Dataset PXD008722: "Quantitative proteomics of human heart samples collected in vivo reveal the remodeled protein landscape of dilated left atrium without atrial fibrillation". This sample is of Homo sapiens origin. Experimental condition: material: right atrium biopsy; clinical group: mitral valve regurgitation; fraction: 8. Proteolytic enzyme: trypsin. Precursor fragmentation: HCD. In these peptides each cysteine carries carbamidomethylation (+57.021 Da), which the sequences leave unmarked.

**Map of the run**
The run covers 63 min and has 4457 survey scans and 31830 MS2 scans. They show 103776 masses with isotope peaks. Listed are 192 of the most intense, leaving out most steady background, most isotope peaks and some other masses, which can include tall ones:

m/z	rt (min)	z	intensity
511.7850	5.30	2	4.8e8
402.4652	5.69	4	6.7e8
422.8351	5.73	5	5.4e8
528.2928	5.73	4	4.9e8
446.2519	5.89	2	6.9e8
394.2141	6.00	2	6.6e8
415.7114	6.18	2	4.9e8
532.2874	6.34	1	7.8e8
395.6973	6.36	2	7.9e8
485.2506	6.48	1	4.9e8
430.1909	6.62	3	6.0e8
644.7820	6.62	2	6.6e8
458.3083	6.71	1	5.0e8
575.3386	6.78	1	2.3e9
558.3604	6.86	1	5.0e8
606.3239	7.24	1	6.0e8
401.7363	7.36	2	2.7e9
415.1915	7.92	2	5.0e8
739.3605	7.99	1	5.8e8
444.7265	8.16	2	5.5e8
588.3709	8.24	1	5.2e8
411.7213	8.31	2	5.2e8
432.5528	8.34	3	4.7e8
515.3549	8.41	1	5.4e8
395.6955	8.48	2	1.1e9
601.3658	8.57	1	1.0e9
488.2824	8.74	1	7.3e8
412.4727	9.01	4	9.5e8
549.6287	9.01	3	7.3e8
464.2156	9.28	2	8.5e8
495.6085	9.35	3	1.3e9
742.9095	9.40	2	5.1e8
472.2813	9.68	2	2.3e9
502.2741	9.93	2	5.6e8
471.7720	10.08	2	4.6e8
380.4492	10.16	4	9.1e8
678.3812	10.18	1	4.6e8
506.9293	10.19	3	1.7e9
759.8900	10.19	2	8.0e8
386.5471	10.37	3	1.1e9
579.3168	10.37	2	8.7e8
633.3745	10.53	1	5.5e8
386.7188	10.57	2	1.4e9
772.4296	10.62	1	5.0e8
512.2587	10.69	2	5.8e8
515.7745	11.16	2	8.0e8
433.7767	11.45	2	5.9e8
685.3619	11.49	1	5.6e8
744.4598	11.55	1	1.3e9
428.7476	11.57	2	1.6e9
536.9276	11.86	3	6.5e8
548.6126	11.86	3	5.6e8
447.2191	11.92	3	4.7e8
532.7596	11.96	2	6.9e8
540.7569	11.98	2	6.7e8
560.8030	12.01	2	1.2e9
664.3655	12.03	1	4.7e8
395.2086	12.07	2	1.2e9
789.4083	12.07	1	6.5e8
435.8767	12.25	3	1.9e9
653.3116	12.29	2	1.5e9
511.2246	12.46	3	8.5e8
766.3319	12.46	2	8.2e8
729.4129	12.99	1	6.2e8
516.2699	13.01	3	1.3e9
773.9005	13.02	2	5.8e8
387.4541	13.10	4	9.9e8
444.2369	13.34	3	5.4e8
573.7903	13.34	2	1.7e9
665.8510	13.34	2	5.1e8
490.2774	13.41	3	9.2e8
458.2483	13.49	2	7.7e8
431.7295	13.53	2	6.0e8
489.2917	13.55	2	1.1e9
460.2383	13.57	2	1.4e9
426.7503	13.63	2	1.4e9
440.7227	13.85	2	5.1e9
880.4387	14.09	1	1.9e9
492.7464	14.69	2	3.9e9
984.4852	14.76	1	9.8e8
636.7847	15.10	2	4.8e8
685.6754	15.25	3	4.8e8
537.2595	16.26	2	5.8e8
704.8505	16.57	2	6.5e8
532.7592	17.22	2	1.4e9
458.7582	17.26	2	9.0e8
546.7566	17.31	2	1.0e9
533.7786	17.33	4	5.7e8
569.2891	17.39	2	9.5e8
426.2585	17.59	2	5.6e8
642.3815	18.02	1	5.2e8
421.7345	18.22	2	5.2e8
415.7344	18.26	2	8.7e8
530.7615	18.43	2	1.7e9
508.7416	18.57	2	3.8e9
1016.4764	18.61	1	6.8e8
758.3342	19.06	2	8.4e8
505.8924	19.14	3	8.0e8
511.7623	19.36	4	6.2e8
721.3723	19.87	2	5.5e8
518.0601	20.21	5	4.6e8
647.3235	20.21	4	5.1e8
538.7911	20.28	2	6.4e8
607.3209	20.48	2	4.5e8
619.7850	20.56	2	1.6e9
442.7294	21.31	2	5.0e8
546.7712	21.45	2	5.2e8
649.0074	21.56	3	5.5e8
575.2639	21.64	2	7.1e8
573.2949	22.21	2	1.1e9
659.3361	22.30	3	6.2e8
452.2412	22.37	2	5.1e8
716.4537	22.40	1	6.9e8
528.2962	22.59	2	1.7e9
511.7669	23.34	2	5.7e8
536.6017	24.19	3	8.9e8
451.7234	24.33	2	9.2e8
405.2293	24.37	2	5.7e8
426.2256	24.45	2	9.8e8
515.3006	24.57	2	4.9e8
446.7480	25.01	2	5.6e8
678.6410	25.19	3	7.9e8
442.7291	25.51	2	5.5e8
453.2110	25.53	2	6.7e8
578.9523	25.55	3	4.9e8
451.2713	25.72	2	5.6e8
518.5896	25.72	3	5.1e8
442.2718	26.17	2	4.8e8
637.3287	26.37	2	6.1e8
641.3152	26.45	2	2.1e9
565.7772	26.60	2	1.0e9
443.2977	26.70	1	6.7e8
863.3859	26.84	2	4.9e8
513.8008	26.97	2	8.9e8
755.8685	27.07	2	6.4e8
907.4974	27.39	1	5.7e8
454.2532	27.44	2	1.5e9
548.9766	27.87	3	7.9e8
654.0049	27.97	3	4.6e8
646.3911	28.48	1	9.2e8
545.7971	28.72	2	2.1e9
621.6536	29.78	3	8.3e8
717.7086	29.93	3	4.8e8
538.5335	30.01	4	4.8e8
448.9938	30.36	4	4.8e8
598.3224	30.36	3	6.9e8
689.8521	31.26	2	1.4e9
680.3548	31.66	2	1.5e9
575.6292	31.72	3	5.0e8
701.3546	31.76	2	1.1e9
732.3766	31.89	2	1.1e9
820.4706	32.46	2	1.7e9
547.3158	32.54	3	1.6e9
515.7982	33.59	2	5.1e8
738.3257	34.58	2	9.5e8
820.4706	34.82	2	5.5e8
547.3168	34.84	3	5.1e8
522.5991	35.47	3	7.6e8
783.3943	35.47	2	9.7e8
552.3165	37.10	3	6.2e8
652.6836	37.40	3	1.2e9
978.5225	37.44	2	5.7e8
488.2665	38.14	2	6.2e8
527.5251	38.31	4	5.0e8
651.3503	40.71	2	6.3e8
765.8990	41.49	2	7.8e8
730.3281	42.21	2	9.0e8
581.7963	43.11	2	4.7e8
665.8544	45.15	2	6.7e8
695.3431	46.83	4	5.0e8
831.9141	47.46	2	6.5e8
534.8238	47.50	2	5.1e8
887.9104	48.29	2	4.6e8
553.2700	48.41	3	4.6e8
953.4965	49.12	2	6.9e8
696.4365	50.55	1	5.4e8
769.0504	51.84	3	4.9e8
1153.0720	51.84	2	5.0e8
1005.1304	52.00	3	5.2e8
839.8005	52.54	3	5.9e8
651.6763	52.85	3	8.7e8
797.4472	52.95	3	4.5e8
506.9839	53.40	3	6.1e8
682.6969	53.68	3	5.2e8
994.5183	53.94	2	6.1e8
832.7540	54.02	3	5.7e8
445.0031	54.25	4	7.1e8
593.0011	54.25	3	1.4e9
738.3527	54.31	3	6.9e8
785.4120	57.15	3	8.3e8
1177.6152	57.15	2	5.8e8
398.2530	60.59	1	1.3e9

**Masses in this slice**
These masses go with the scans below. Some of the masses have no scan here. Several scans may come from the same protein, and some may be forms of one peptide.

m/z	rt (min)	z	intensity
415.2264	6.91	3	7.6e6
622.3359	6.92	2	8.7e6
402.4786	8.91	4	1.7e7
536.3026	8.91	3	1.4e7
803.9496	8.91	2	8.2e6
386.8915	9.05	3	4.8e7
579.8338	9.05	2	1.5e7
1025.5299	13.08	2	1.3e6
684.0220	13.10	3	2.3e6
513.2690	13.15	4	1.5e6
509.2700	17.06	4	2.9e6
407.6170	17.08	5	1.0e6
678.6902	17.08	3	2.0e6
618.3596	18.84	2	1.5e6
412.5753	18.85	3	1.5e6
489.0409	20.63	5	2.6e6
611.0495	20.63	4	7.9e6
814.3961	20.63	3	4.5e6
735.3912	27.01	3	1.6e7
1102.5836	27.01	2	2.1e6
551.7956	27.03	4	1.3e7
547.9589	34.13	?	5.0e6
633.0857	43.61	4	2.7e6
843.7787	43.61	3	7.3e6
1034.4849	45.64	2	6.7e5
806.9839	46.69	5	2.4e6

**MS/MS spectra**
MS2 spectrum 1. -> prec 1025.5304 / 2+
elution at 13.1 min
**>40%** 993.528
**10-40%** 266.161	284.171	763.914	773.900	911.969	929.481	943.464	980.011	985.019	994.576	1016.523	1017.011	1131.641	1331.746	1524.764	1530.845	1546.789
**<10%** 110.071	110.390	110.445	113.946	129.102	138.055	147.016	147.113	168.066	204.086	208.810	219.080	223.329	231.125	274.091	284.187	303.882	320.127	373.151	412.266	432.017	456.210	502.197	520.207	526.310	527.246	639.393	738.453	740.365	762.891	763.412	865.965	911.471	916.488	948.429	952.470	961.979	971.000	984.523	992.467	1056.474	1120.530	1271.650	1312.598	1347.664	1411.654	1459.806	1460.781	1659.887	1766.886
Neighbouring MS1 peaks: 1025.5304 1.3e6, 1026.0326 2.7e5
Possible identities:
1) M[Oxidation]ATAEAQSLHQQVLNKHK, 99%
Peak assignments:
  110.071 Imm-H
  129.102 y1-H2O+
  147.113 y1+
  219.080 b2+
  266.161 y2-H2O+
  284.171 y2+
  320.127 b3+
  373.151 b4-H2O+
  412.266 y3+
  456.210 b5-CH4SO+
  502.197 b5-H2O+
  520.207 b5+
  526.310 y4+
  527.246 b6-CH4SO+
  639.393 y5+
  738.453 y6+
  865.965 y15++
  916.488 y16++
  943.464 b17-H2O++
  952.470 b17++
  993.528 parent-CH4SO++
  994.576 y8+
  1016.523 parent-H2O++
  1017.011 parent-NH3++
  1056.474 b10+
  1120.530 b11-CH4SO+
  1131.641 y9+
  1312.598 b12+
  1331.746 y11+
  1347.664 b13-CH4SO+
  1411.654 b13+
  1459.806 y12+
  1524.764 b14+
  1530.845 y13+
  1659.887 y14+
  1766.886 b16+

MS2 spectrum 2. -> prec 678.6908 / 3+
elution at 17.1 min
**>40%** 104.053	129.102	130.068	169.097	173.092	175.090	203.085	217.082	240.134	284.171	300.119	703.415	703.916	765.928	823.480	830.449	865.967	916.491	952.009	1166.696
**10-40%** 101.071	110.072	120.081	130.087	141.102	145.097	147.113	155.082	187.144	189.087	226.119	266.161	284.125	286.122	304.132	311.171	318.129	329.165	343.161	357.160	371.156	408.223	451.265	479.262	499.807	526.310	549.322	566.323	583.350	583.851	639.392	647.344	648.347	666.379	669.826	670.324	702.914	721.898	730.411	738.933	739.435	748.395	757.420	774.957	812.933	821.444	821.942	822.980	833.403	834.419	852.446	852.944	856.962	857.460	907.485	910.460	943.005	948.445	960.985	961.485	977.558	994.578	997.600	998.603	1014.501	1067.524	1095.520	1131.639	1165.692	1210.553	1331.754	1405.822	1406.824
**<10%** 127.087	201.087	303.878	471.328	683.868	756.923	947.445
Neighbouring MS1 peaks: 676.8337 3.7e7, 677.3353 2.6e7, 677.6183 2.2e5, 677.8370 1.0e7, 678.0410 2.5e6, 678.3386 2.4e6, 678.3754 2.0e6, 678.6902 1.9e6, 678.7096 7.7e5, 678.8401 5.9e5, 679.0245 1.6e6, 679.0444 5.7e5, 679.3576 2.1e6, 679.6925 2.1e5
Compared with scan 1, this peptide measures about 16.00 Da lighter. The peaks in common include that scan's y2+, y4+, y5+, y8+, y9+, y11+, y15++ and y16++. Moved by the same mass: scan 1's b2+ to 203.085, b3+ to 304.132.
Possible identities:
1) MATAEAQSLHQQVLNKHK, 99%
Peak assignments:
  101.071 Imm-Q
  104.053 Imm-M
  110.072 Imm-H
  129.102 y1-H2O+
  130.087 y1-NH3+
  145.097 internal AT-CO
  147.113 y1+
  155.082 internal AT-H2O
  173.092 internal AT
  175.090 a2+
  201.087 internal AE
  203.085 b2+
  266.161 y2-H2O+
  284.171 y2+
  286.122 b3-H2O+
  304.132 b3+
  357.160 b4-H2O+
  526.310 y4+
  566.323 y9++
  639.392 y5+
  666.379 y11++
  721.898 y12-NH3++
  730.411 y12++
  756.923 y13-H2O++
  757.420 y13-NH3++
  765.928 y13++
  821.444 y14-H2O++
  821.942 y14-NH3++
  830.449 y14++
  856.962 y15-H2O++
  857.460 y15-NH3++
  865.967 y15++
  907.485 y16-H2O++
  916.491 y16++
  943.005 y17-H2O++
  952.009 y17++
  977.558 y8-NH3+
  994.578 y8+
  1131.639 y9+
  1331.754 y11+

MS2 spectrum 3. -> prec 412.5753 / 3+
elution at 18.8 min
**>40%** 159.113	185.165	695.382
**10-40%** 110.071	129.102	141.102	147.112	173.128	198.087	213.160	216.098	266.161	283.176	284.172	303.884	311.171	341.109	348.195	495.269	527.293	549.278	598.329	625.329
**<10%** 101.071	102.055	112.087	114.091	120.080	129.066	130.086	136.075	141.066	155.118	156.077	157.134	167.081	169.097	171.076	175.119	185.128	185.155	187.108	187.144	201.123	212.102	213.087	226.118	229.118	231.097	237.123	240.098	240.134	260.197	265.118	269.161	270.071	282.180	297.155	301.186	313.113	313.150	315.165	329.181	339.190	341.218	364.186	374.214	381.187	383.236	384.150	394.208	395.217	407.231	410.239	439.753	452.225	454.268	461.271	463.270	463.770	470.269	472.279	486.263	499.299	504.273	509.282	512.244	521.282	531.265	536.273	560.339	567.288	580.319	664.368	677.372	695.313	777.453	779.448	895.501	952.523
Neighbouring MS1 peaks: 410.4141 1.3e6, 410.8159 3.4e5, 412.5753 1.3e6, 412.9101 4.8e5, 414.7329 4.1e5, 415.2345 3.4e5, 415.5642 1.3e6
Possible identities:
1) VIAGSIPAGSVHK, 99%
Peak assignments:
  101.071 internal AG-CO
  110.071 Imm-H
  129.066 internal AG
  129.102 y1-H2O+
  130.086 y1-NH3+
  141.102 internal PA-CO
  147.112 y1+
  157.134 internal IA-CO
  159.113 internal SV-CO
  169.097 internal PA
  173.128 internal SI-CO
  185.128 internal IA
  185.165 a2+
  187.108 internal SV
  198.087 internal AGS-H2O
  201.123 internal SI
  213.160 b2+
  216.098 internal AGS
  226.118 internal PAG
  266.161 y2-H2O+
  282.180 internal IPA
  284.172 y2+
  313.150 internal PAGS
  315.165 internal AGSV
  329.181 internal IAGS
  339.190 y7-H2O++
  341.218 b4+
  348.195 y7++
  381.187 internal GSVH
  383.236 y3+
  410.239 b5-H2O+
  470.269 y4+
  509.282 y5-H2O+
  527.293 y5+
  549.278 internal PAGSVH
  580.319 y6-H2O+
  598.329 y6+
  677.372 y7-H2O+
  695.382 y7+
  895.501 y9+
  952.523 y10+

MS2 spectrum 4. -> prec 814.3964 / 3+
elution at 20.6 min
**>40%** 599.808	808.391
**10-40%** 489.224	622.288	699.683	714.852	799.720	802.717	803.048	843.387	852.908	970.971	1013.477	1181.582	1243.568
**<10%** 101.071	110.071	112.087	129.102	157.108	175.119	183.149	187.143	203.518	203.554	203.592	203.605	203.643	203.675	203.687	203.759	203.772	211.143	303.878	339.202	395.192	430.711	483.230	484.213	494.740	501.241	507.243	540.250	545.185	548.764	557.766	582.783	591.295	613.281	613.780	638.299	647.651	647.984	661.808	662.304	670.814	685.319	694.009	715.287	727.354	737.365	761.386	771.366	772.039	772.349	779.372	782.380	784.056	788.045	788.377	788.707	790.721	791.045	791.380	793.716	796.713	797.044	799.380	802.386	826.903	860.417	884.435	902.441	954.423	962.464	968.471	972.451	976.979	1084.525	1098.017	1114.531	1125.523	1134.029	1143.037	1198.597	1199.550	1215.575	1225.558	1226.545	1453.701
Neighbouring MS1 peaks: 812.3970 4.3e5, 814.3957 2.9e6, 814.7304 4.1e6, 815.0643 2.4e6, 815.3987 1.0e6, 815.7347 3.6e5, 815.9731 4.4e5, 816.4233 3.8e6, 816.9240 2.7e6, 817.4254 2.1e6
Possible identities:
1) QTDRHVFETEPLQASGRPCGR, 99%
Peak assignments:
  101.071 a1+
  110.071 Imm-H
  112.087 Imm-R-NH3
  157.108 y1-H2O+
  175.119 y1+
  183.149 internal PL-CO
  211.143 internal PL
  339.202 internal PLQ
  395.192 y7++
  430.711 y8++
  483.230 b4-H2O+
  484.213 b4-NH3+
  489.224 y4+
  494.740 y9++
  501.241 b4+
  507.243 b8++
  548.764 b9-H2O++
  557.766 b9++
  591.295 y11-NH3++
  599.808 y11++
  613.281 b10-H2O++
  613.780 b10-NH3++
  622.288 b10++
  638.299 b5+
  661.808 b11-H2O++
  662.304 b11-NH3++
  670.814 b11++
  685.319 y6-NH3+
  699.683 y18+++
  714.852 y13++
  727.354 b12++
  737.365 b6+
  771.366 y7-H2O+
  772.349 y7-NH3+
  779.372 y14++
  782.380 b13-H2O++
  791.380 b13++
  808.391 parent-H2O+++
  826.903 b14++
  843.387 y8-NH3+
  852.908 y15++
  860.417 y8+
  884.435 b7+
  902.441 y16++
  962.464 y17-NH3++
  968.471 b17-NH3++
  970.971 y17++
  976.979 b17++
  1013.477 b8+
  1084.525 y10-NH3+
  1098.017 y19-NH3++
  1114.531 b9+
  1125.523 b20-NH3++
  1134.029 b20++
  1181.582 y11-NH3+
  1198.597 y11+
  1215.575 a10+
  1225.558 b10-H2O+
  1226.545 b10-NH3+
  1243.568 b10+
  1453.701 b12+

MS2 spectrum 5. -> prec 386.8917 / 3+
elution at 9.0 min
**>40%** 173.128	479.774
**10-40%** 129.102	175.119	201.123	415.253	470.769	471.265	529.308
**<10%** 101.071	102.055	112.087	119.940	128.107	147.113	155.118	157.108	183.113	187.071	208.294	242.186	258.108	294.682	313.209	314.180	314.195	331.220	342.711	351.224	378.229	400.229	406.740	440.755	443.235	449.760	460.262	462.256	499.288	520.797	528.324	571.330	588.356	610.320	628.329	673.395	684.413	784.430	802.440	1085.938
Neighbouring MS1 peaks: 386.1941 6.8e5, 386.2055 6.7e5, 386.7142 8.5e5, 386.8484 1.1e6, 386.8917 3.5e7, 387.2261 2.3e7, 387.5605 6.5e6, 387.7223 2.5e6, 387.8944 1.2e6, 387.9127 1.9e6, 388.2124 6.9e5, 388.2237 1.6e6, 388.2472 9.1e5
Possible identities:
1) TVEGALKERR, 99%
Peak assignments:
  102.055 Imm-E
  112.087 Imm-R-NH3
  157.108 y1-H2O+
  173.128 a2+
  175.119 y1+
  183.113 b2-H2O+
  187.071 internal EG
  201.123 b2+
  242.186 internal LK
  258.108 internal EGA
  294.682 y4++
  313.209 y2-H2O+
  314.195 y2-NH3+
  331.220 y2+
  342.711 y5-NH3++
  351.224 y5++
  378.229 y6-NH3++
  406.740 y7-NH3++
  415.253 y7++
  443.235 y3-NH3+
  460.262 y3+
  470.769 y8-H2O++
  471.265 y8-NH3++
  479.774 y8++
  520.797 y9-NH3++
  529.308 y9++
  571.330 y4-NH3+
  588.356 y4+
  684.413 y5-NH3+

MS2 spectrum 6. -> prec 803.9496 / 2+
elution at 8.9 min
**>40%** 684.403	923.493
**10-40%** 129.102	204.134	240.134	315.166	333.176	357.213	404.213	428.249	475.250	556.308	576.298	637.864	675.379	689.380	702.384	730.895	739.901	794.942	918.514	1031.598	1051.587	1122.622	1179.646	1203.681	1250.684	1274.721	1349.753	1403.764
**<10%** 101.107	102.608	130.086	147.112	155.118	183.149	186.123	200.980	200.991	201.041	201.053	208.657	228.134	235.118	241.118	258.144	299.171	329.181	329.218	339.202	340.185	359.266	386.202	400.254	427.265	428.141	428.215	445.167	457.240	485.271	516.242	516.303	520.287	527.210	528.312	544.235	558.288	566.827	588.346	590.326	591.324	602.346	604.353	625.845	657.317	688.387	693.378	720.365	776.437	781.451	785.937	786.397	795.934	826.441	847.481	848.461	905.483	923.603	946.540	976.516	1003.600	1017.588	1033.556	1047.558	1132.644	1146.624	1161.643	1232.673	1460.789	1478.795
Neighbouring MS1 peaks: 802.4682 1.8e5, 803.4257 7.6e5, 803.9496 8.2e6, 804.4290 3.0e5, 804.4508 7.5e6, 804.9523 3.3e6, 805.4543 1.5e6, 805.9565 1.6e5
Possible identities:
1) KEVAGAKPHITAAEGK, 99%
Peak assignments:
  101.107 a1+
  129.102 y1-H2O+
  130.086 y1-NH3+
  147.112 y1+
  186.123 y2-H2O+
  204.134 y2+
  228.134 internal VAG
  235.118 internal PH
  240.134 b2-H2O+
  241.118 b2-NH3+
  258.144 b2+
  299.171 internal VAGA
  315.166 y3-H2O+
  329.218 a3+
  333.176 y3+
  339.202 b3-H2O+
  340.185 b3-NH3+
  357.213 b3+
  386.202 y4-H2O+
  400.254 a4+
  404.213 y4+
  428.249 b4+
  457.240 y5-H2O+
  475.250 y5+
  485.271 b5+
  516.303 b10++
  520.287 internal PHITA
  528.312 a6+
  556.308 b6+
  558.288 y6-H2O+
  566.827 b11++
  576.298 y6+
  590.326 y12++
  591.324 internal PHITAA
  602.346 b12++
  625.845 y13++
  637.864 b13++
  675.379 y14++
  684.403 b7+
  689.380 y7+
  693.378 b14-H2O++
  702.384 b14++
  730.895 b15++
  739.901 y15++
  781.451 b8+
  794.942 parent-H2O++
  826.441 y8+
  905.483 y9-H2O+
  918.514 b9+
  923.493 y9+
  1003.600 a10+
  1031.598 b10+
  1051.587 y10+
  1122.622 y11+
  1132.644 b11+
  1161.643 y12-H2O+
  1179.646 y12+
  1203.681 b12+
  1232.673 y13-H2O+
  1250.684 y13+
  1274.721 b13+
  1349.753 y14+
  1403.764 b14+
  1460.789 b15+
  1478.795 y15+

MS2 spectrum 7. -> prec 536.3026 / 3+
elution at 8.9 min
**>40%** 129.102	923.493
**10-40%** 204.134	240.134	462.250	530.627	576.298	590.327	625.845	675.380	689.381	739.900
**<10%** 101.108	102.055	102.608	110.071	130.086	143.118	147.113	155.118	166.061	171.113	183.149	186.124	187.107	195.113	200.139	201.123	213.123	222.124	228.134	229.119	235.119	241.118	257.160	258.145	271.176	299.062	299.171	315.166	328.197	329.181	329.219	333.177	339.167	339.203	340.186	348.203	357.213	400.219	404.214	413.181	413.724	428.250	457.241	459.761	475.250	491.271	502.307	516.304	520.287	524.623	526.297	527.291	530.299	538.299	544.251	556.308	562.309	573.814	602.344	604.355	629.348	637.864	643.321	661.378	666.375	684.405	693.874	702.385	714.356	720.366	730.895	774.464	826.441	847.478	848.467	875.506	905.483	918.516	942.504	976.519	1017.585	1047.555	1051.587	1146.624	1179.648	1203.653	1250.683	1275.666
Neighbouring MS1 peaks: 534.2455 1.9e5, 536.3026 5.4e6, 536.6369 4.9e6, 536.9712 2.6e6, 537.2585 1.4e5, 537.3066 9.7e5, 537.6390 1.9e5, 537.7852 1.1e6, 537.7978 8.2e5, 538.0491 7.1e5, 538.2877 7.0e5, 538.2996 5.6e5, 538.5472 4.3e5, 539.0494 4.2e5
The same neutral mass as scan 6, at another charge and at about the same time. The peaks in common include that scan's y9+, y10+, y12+, y12++, y13+, y13++, y14++ and y15++.
Possible identities:
1) KEVAGAKPHITAAEGK, 99%
Peak assignments:
  101.108 a1+
  102.055 Imm-E
  110.071 Imm-H
  129.102 y1-H2O+
  130.086 y1-NH3+
  143.118 internal VA-CO
  147.113 y1+
  171.113 internal VA
  186.124 y2-H2O+
  187.107 y2-NH3+
  200.139 internal AK
  201.123 internal EV-CO
  204.134 y2+
  228.134 internal VAG
  229.119 internal EV
  235.119 internal PH
  240.134 b2-H2O+
  241.118 b2-NH3+
  257.160 internal GAK
  258.145 b2+
  299.171 internal VAGA
  315.166 y3-H2O+
  328.197 internal AGAK
  329.219 a3+
  333.177 y3+
  339.203 b3-H2O+
  340.186 b3-NH3+
  348.203 internal PHI
  357.213 b3+
  404.214 y4+
  413.724 y8++
  428.250 b4+
  457.241 y5-H2O+
  459.761 b9++
  462.250 y9++
  475.250 y5+
  516.304 b10++
  520.287 internal PHITA
  526.297 y10++
  530.299 parent-H2O+++
  530.627 parent-NH3+++
  538.299 b6-H2O+
  556.308 b6+
  576.298 y6+
  590.327 y12++
  602.344 b12++
  625.845 y13++
  629.348 b13-NH3++
  637.864 b13++
  666.375 y14-H2O++
  675.380 y14++
  684.405 b7+
  689.381 y7+
  693.874 b14-NH3++
  702.385 b14++
  730.895 b15++
  739.900 y15++
  826.441 y8+
  905.483 y9-H2O+
  918.516 b9+
  923.493 y9+
  1051.587 y10+
  1179.648 y12+
  1250.683 y13+

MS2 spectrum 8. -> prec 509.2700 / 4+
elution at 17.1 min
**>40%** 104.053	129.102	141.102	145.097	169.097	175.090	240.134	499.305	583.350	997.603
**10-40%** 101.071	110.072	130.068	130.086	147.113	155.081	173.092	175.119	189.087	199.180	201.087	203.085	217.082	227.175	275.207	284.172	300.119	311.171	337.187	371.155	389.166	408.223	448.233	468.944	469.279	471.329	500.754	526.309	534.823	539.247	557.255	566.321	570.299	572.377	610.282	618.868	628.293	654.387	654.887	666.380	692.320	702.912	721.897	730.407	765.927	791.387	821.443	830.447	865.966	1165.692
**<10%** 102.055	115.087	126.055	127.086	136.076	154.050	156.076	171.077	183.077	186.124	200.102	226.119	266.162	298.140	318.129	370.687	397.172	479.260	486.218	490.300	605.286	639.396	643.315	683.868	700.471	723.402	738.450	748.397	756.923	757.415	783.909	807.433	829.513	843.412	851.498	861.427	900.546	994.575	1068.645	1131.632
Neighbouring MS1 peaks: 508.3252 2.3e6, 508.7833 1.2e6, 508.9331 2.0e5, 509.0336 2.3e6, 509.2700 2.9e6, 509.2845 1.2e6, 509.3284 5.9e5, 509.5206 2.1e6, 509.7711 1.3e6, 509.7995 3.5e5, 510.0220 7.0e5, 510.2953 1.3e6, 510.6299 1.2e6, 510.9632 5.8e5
Same neutral mass as scan 2, at another charge and at about the same time. The peaks in common include scan 2's y8+, y9+, y9++, y11++, y12++, y13++, y14++ and y15++.
Possible identities:
1) MATAEAQSLHQQVLNKHK, 99%
Peak assignments:
  101.071 Imm-Q
  102.055 Imm-E
  104.053 Imm-M
  110.072 Imm-H
  129.102 y1-H2O+
  130.086 y1-NH3+
  147.113 y1+
  175.090 a2+
  203.085 b2+
  266.162 y2-H2O+
  284.172 y2+
  469.279 internal QQVL
  526.309 y4+
  566.321 y9++
  639.396 y5+
  666.380 y11++
  721.897 y12-NH3++
  730.407 y12++
  756.923 y13-H2O++
  757.415 y13-NH3++
  765.927 y13++
  821.443 y14-H2O++
  830.447 y14++
  865.966 y15++
  994.575 y8+
  1131.632 y9+

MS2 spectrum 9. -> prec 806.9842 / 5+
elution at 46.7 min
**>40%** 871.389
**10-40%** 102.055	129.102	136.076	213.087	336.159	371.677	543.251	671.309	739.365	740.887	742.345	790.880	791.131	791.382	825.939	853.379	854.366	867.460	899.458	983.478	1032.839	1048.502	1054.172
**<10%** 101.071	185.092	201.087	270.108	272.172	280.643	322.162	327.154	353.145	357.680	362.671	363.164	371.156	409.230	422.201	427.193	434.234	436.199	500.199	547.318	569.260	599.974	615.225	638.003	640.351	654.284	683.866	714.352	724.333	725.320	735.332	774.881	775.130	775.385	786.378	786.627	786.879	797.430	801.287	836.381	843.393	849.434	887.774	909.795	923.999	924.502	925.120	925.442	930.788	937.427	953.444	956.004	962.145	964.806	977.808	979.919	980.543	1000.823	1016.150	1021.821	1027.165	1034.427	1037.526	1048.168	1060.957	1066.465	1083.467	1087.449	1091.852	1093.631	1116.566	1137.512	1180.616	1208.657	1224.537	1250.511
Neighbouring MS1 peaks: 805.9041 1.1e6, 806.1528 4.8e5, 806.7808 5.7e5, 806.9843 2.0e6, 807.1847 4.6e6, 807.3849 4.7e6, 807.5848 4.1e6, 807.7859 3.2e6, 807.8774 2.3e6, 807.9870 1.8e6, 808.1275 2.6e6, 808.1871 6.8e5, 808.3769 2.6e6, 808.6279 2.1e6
Possible identities: no peptide assigned
Several fragments fit a peptide of similar m/z: LKCDEWSVNSVGKIECVSAETTEDCIAK, 4+, precursor 807.88. Ions: y6+ 735.332, y7+ 836.381, y8+ 937.427, y9+ 1066.465, y10+ 1137.512, y11+ 1224.537

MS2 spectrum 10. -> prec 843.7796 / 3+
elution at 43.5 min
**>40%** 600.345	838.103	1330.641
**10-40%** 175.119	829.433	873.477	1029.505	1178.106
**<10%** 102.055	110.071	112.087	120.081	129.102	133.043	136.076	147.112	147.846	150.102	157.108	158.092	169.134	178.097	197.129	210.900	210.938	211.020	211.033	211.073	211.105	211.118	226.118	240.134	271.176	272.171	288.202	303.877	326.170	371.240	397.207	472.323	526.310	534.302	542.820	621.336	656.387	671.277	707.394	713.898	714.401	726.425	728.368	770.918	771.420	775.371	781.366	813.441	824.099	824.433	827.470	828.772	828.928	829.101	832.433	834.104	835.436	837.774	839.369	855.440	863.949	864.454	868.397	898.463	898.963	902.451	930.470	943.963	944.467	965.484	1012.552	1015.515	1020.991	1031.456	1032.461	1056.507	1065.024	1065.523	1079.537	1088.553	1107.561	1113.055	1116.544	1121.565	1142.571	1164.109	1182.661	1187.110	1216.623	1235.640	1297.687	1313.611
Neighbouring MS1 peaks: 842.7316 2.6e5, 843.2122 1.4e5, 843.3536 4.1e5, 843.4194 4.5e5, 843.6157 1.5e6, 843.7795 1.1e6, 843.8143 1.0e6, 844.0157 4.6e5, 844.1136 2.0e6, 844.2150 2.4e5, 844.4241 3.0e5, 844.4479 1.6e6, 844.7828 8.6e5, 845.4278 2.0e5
Possible identities:
1) RQIQSLTCEVDGLRGTNEALLR, 99%
Peak assignments:
  102.055 Imm-E
  112.087 Imm-R-NH3
  133.043 Imm-C(cam)
  157.108 y1-H2O+
  158.092 y1-NH3+
  175.119 y1+
  271.176 y2-NH3+
  288.202 y2+
  472.323 y4+
  526.310 b4+
  600.345 y11++
  707.394 y13++
  726.425 b6+
  827.470 b7+
  828.928 b14++
  837.774 parent-H2O+++
  838.103 parent-NH3+++
  873.477 y8+
  898.963 b16-H2O++
  902.451 y16++
  1012.552 y9-NH3+
  1020.991 b18-NH3++
  1029.505 b18++
  1056.507 b19-NH3++
  1065.024 b19++
  1065.523 b19++ isotope
  1088.553 a9+
  1113.055 b20-NH3++
  1116.544 b9+
  1121.565 b20++
  1178.106 b21++
  1182.661 y11-NH3+
  1187.110 y21++
  1297.687 y12-NH3+
  1313.611 b11-NH3+
  1330.641 b11+

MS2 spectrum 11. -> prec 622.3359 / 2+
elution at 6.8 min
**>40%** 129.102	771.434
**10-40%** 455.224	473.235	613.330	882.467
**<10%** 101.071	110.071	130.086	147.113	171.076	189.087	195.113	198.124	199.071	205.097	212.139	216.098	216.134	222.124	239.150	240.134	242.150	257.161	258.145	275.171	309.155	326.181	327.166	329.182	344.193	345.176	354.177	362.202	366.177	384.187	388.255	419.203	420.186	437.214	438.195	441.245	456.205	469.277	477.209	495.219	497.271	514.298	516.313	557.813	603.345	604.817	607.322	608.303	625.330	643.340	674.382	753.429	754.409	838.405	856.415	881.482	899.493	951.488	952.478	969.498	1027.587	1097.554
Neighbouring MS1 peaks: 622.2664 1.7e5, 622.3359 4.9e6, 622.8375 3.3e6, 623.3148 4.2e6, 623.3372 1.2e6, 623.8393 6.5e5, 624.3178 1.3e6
Possible identities:
1) ESKQPASQLQK, 99%
Peak assignments:
  101.071 Imm-Q
  129.102 y1-H2O+
  130.086 y1-NH3+
  147.113 y1+
  189.087 a2+
  198.124 internal SK-H2O
  199.071 b2-H2O+
  216.098 internal SQ
  216.134 internal SK
  242.150 internal QL
  257.161 y2-H2O+
  258.145 y2-NH3+
  275.171 y2+
  326.181 internal SKQ-H2O
  327.166 b3-H2O+
  329.182 y6-NH3++
  344.193 internal SKQ
  345.176 b3+
  384.187 internal QPAS
  388.255 y3+
  441.245 y8-H2O++
  455.224 b4-H2O+
  456.205 b4-NH3+
  473.235 b4+
  497.271 internal PASQL
  514.298 y9++
  516.313 y4+
  557.813 y10++
  603.345 y5+
  613.330 parent-H2O++
  625.330 internal PASQLQ
  674.382 y6+
  753.429 y7-H2O+
  754.409 y7-NH3+
  771.434 y7+
  838.405 b8-H2O+
  856.415 b8+
  881.482 y8-H2O+
  882.467 y8-NH3+
  899.493 y8+
  951.488 b9-H2O+
  952.478 b9-NH3+
  969.498 b9+
  1027.587 y9+
  1097.554 b10+

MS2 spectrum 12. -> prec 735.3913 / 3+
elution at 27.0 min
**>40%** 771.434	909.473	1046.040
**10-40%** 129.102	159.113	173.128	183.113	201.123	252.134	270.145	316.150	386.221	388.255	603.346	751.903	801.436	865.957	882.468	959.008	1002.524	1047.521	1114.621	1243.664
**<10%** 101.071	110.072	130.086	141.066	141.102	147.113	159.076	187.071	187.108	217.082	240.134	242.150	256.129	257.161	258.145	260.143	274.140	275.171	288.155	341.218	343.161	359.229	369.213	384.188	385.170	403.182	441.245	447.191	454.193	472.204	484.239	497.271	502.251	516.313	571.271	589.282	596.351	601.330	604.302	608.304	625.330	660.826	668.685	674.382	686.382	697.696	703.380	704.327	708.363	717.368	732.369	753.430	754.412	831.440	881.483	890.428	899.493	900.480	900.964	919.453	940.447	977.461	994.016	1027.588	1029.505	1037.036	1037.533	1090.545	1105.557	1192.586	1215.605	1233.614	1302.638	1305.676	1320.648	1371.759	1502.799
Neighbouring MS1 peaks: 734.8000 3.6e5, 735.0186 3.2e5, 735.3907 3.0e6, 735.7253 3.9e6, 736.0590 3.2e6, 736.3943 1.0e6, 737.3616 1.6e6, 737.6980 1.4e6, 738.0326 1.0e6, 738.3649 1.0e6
Compared with scan 11, the neutral mass is about 960.49 Da heavier. Shared peaks include scan 11's y2+, y3+, y4+, y5+, y6+, y7+, y8+ and y9+. Moved by the same mass: that scan's b3+ to 1305.676 (b12+ here).
Possible identities:
1) ISSVSEVMKESKQPASQLQK, 99%
Peak assignments:
  101.071 Imm-Q
  129.102 y1-H2O+
  130.086 y1-NH3+
  141.066 internal AS-H2O
  147.113 y1+
  159.076 internal AS
  159.113 internal SV-CO
  173.128 a2+
  183.113 b2-H2O+
  187.108 internal SV
  201.123 b2+
  217.082 internal SE
  242.150 internal QL
  256.129 internal PAS
  257.161 y2-H2O+
  258.145 y2-NH3+
  260.143 internal MK
  270.145 b3-H2O+
  274.140 internal SSV
  275.171 y2+
  288.155 b3+
  316.150 internal VSE
  369.213 b4-H2O+
  384.188 internal QPAS
  386.221 y7++
  388.255 y3+
  403.182 internal SVSE
  441.245 y8-H2O++
  447.191 internal SEVM
  497.271 internal PASQL
  516.313 y4+
  603.346 y5+
  625.330 internal PASQLQ
  668.685 y18+++
  674.382 y6+
  686.382 y12++
  697.696 y19+++
  708.363 b13-H2O++
  717.368 b13++
  751.903 y13++
  753.430 y7-H2O+
  754.412 y7-NH3+
  771.434 y7+
  801.436 y14++
  865.957 y15++
  881.483 y8-H2O+
  882.468 y8-NH3+
  899.493 y8+
  900.964 y16-NH3++
  909.473 y16++
  959.008 y17++
  994.016 y18-NH3++
  1002.524 y18++
  1027.588 y9+
  1037.036 y19-H2O++
  1037.533 y19-NH3++
  1046.040 y19++
  1090.545 b10+
  1114.621 y10+
  1243.664 y11+
  1305.676 b12+
  1371.759 y12+
  1502.799 y13+

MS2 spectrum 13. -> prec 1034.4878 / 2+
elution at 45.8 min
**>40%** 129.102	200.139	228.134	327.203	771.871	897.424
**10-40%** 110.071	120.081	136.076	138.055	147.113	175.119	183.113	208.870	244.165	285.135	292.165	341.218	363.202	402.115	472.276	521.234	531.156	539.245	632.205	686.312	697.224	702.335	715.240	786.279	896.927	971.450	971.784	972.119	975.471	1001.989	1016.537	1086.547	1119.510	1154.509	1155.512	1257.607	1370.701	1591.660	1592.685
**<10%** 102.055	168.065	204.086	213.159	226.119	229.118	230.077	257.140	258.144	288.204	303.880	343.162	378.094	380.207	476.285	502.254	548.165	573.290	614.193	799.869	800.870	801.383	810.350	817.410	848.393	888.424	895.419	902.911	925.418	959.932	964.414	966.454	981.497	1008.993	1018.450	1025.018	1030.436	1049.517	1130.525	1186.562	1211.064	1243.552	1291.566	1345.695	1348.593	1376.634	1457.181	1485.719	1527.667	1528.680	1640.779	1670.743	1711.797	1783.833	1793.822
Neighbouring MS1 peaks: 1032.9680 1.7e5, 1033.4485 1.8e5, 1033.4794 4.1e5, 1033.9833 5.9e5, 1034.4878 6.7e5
Possible identities:
1) HFIEQGINVCLCQ[Deamidated]SYAK, 50%
2) something unlisted, 50%
Peak assignments:
  102.055 Imm-E
  110.071 Imm-H
  120.081 Imm-F
  129.102 y1-H2O+
  136.076 Imm-Y
  147.113 y1+
  200.139 y2-H2O+
  257.140 a2+
  285.135 b2+
  363.202 y3-H2O+
  380.207 b3-H2O+
  800.870 b13++
  1030.436 y8+
  1243.552 y10+
  1670.743 y14+
  1783.833 y15+

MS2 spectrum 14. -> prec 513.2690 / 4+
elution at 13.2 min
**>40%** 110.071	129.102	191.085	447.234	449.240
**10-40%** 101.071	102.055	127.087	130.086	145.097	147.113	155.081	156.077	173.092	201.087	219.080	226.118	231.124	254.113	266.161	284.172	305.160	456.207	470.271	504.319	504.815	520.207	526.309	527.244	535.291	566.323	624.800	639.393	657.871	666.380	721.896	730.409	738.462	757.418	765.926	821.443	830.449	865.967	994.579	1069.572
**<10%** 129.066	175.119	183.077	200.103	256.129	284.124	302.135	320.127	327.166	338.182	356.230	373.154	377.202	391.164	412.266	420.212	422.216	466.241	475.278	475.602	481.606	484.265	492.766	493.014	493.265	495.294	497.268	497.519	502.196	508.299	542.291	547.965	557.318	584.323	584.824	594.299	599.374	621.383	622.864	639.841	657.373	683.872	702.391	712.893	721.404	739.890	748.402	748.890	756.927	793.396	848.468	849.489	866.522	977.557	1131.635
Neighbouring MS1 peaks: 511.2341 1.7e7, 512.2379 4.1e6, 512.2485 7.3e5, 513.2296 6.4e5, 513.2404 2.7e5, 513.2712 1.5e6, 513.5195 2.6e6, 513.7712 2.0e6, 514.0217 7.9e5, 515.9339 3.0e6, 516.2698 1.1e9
The same neutral mass as scan 1, in a different charge state and at about the same time. The peaks in common include that scan's y2+, y3+, y4+, y5+, y6+, y8+, y9+ and y15++.
Possible identities:
1) M[Oxidation]ATAEAQSLHQQVLNKHK, 99%
Peak assignments:
  101.071 Imm-Q
  102.055 Imm-E
  110.071 Imm-H
  129.102 y1-H2O+
  130.086 y1-NH3+
  145.097 internal AT-CO
  147.113 y1+
  155.081 b2-CH4SO+
  173.092 internal AT
  183.077 internal AE-H2O
  191.085 a2+
  200.103 internal AQ
  201.087 internal AE
  219.080 b2+
  256.129 b3-CH4SO+
  266.161 y2-H2O+
  284.124 internal TAE-H2O
  284.172 y2+
  302.135 internal TAE
  320.127 b3+
  327.166 b4-CH4SO+
  338.182 internal SLH
  356.230 internal LNK
  373.154 b4-H2O+
  391.164 b4+
  412.266 y3+
  456.207 b5-CH4SO+
  466.241 internal QSLH
  497.268 parent-CH4SO++++
  497.519 parent-CH4SO++++ isotope
  502.196 b5-H2O+
  508.299 y4-H2O+
  520.207 b5+
  526.309 y4+
  527.244 b6-CH4SO+
  566.323 y9++
  622.864 y10++
  639.393 y5+
  657.373 y11-H2O++
  657.871 y11-NH3++
  666.380 y11++
  721.404 y12-H2O++
  721.896 y12-NH3++
  730.409 y12++
  738.462 y6+
  756.927 y13-H2O++
  757.418 y13-NH3++
  765.926 y13++
  821.443 y14-H2O++
  830.449 y14++
  849.489 y7-NH3+
  865.967 y15++
  866.522 y7+
  977.557 y8-NH3+
  994.579 y8+
  1131.635 y9+

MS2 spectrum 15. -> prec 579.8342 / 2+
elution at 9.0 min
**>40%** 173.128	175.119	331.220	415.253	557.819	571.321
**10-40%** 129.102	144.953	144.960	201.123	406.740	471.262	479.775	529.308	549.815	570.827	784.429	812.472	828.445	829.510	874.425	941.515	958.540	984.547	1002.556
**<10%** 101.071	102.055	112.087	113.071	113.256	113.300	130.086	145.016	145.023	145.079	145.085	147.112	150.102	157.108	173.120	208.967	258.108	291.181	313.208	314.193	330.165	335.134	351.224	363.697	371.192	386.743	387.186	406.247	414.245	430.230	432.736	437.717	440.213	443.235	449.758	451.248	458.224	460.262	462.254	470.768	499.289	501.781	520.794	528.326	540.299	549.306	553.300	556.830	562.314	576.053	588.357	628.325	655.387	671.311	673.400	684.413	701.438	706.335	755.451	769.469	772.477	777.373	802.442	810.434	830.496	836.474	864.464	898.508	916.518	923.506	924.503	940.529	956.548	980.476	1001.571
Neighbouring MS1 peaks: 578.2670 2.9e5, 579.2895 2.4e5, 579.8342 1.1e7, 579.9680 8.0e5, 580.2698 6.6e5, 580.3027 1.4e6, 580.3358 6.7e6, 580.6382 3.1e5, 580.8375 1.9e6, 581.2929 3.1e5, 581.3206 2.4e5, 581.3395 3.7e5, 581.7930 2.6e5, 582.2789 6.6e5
The same neutral mass as scan 5, in a different charge state and at about the same time. Recurring here: scan 5's y1+, y2+, y3+, y4+, y5++, y7++, y8++ and y9++.
Possible identities:
1) TVEGALKERR, 99%
Peak assignments:
  102.055 Imm-E
  112.087 Imm-R-NH3
  157.108 y1-H2O+
  173.128 a2+
  175.119 y1+
  201.123 b2+
  258.108 internal EGA
  313.208 y2-H2O+
  314.193 y2-NH3+
  330.165 b3+
  331.220 y2+
  351.224 y5++
  371.192 internal EGAL
  386.743 y6++
  387.186 b4+
  406.247 y7-H2O++
  406.740 y7-NH3++
  414.245 internal KER
  415.253 y7++
  430.230 a5+
  440.213 b5-H2O+
  443.235 y3-NH3+
  458.224 b5+
  460.262 y3+
  470.768 y8-H2O++
  471.262 y8-NH3++
  479.775 y8++
  520.794 y9-NH3++
  529.308 y9++
  553.300 b6-H2O+
  570.827 parent-H2O++
  571.321 parent-NH3++
  588.357 y4+
  684.413 y5-NH3+
  701.438 y5+
  755.451 y6-NH3+
  772.477 y6+
  810.434 b8-H2O+
  812.472 y7-NH3+
  828.445 b8+
  940.529 y8-H2O+
  941.515 y8-NH3+
  956.548 a9+
  958.540 y8+
  984.547 b9+

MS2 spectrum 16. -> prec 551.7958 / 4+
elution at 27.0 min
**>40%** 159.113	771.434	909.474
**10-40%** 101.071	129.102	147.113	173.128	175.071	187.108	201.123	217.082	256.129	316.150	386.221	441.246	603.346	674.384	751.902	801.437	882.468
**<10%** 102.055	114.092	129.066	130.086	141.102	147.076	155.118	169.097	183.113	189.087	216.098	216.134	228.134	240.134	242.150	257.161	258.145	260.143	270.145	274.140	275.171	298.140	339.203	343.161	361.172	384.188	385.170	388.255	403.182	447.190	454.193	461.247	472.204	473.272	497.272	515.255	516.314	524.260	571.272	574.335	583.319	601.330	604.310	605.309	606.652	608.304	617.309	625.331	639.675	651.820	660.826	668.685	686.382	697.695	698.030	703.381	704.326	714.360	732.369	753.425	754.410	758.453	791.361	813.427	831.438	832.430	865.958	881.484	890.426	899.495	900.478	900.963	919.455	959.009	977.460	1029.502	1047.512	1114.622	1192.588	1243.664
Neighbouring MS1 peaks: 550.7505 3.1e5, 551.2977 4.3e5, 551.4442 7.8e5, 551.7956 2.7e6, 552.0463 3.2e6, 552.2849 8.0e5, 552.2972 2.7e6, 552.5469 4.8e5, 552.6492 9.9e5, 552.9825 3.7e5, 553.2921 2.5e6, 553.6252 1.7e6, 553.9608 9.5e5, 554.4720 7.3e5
Same neutral mass as scan 12, in a different charge state and at about the same time. Shared peaks include that scan's y12++, y13++, y14++, y15++, y16++, y17++, y18+++ and y19+++.
Possible identities:
1) ISSVSEVMKESKQPASQLQK, 99%
Peak assignments:
  101.071 Imm-Q
  102.055 Imm-E
  129.102 y1-H2O+
  130.086 y1-NH3+
  141.102 internal PA-CO
  147.076 internal SS-CO
  147.113 y1+
  159.113 internal SV-CO
  169.097 internal PA
  173.128 a2+
  175.071 internal SS
  183.113 b2-H2O+
  187.108 internal SV
  189.087 internal SE-CO
  201.123 b2+
  216.098 internal SQ
  216.134 internal SK
  217.082 internal SE
  242.150 internal QL
  256.129 internal PAS
  257.161 y2-H2O+
  258.145 y2-NH3+
  260.143 internal MK
  270.145 b3-H2O+
  274.140 internal SSV
  275.171 y2+
  298.140 internal VSE-H2O
  316.150 internal VSE
  361.172 internal SSVS
  384.188 internal QPAS
  386.221 y7++
  388.255 y3+
  403.182 internal SVSE
  441.246 y8-H2O++
  447.190 internal SEVM
  473.272 internal KESK
  497.272 internal PASQL
  516.314 y4+
  603.346 y5+
  606.652 y16+++
  625.331 internal PASQLQ
  639.675 y17+++
  668.685 y18+++
  674.384 y6+
  686.382 y12++
  697.695 y19+++
  698.030 y19+++ isotope
  751.902 y13++
  753.425 y7-H2O+
  754.410 y7-NH3+
  771.434 y7+
  801.437 y14++
  865.958 y15++
  881.484 y8-H2O+
  882.468 y8-NH3+
  899.495 y8+
  900.963 y16-NH3++
  909.474 y16++
  959.009 y17++
  1114.622 y10+
  1243.664 y11+

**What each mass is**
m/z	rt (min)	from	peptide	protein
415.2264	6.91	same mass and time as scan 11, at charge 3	ESKQPASQLQK	IMMT
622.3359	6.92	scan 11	ESKQPASQLQK	IMMT
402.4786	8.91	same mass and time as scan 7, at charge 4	KEVAGAKPHITAAEGK	IMMT
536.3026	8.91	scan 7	KEVAGAKPHITAAEGK	IMMT
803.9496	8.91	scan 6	KEVAGAKPHITAAEGK	IMMT
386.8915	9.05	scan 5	TVEGALKERR	IMMT
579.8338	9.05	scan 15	TVEGALKERR	IMMT
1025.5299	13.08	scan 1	M[Oxidation]ATAEAQSLHQQVLNKHK	XIRP1
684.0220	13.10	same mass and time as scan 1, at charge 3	M[Oxidation]ATAEAQSLHQQVLNKHK	XIRP1
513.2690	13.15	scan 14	M[Oxidation]ATAEAQSLHQQVLNKHK	XIRP1
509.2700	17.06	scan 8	MATAEAQSLHQQVLNKHK	XIRP1
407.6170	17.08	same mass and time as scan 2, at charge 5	MATAEAQSLHQQVLNKHK	XIRP1
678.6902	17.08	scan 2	MATAEAQSLHQQVLNKHK	XIRP1
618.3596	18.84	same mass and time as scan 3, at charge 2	VIAGSIPAGSVHK	XIRP1
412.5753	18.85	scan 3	VIAGSIPAGSVHK	XIRP1
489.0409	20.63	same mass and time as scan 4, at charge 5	QTDRHVFETEPLQASGRPCGR	XIRP1
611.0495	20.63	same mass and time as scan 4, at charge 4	QTDRHVFETEPLQASGRPCGR	XIRP1
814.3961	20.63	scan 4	QTDRHVFETEPLQASGRPCGR	XIRP1
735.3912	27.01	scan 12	ISSVSEVMKESKQPASQLQK	IMMT
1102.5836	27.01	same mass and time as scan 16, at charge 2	ISSVSEVMKESKQPASQLQK	IMMT
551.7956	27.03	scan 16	ISSVSEVMKESKQPASQLQK	IMMT
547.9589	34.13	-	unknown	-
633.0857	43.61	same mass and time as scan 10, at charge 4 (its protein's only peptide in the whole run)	RQIQSLTCEVDGLRGTNEALLR	PRPH (rests on one peptide)
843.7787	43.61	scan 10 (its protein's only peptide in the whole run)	RQIQSLTCEVDGLRGTNEALLR	PRPH (rests on one peptide)
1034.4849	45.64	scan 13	HFIEQGINVCLCQ[Deamidated]SYAK (uncertain)	GOT2, if the peptide is right
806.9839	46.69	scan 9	unknown	-

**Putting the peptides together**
- Scans 1, 2, 3, 4, 8 and 14: 3 peptides of Xin actin-binding repeat-containing protein 1 (XIRP1, Q702N8). These scans cover residues 657-677, 715-727 and 1060-1077 of its 1843 residues.
- Scans 5, 6, 7, 11, 12, 15 and 16: 4 peptides of MICOS complex subunit MIC60 (IMMT, Q16891). These scans cover residues 111-130, 276-285 and 315-330 of its 758 residues.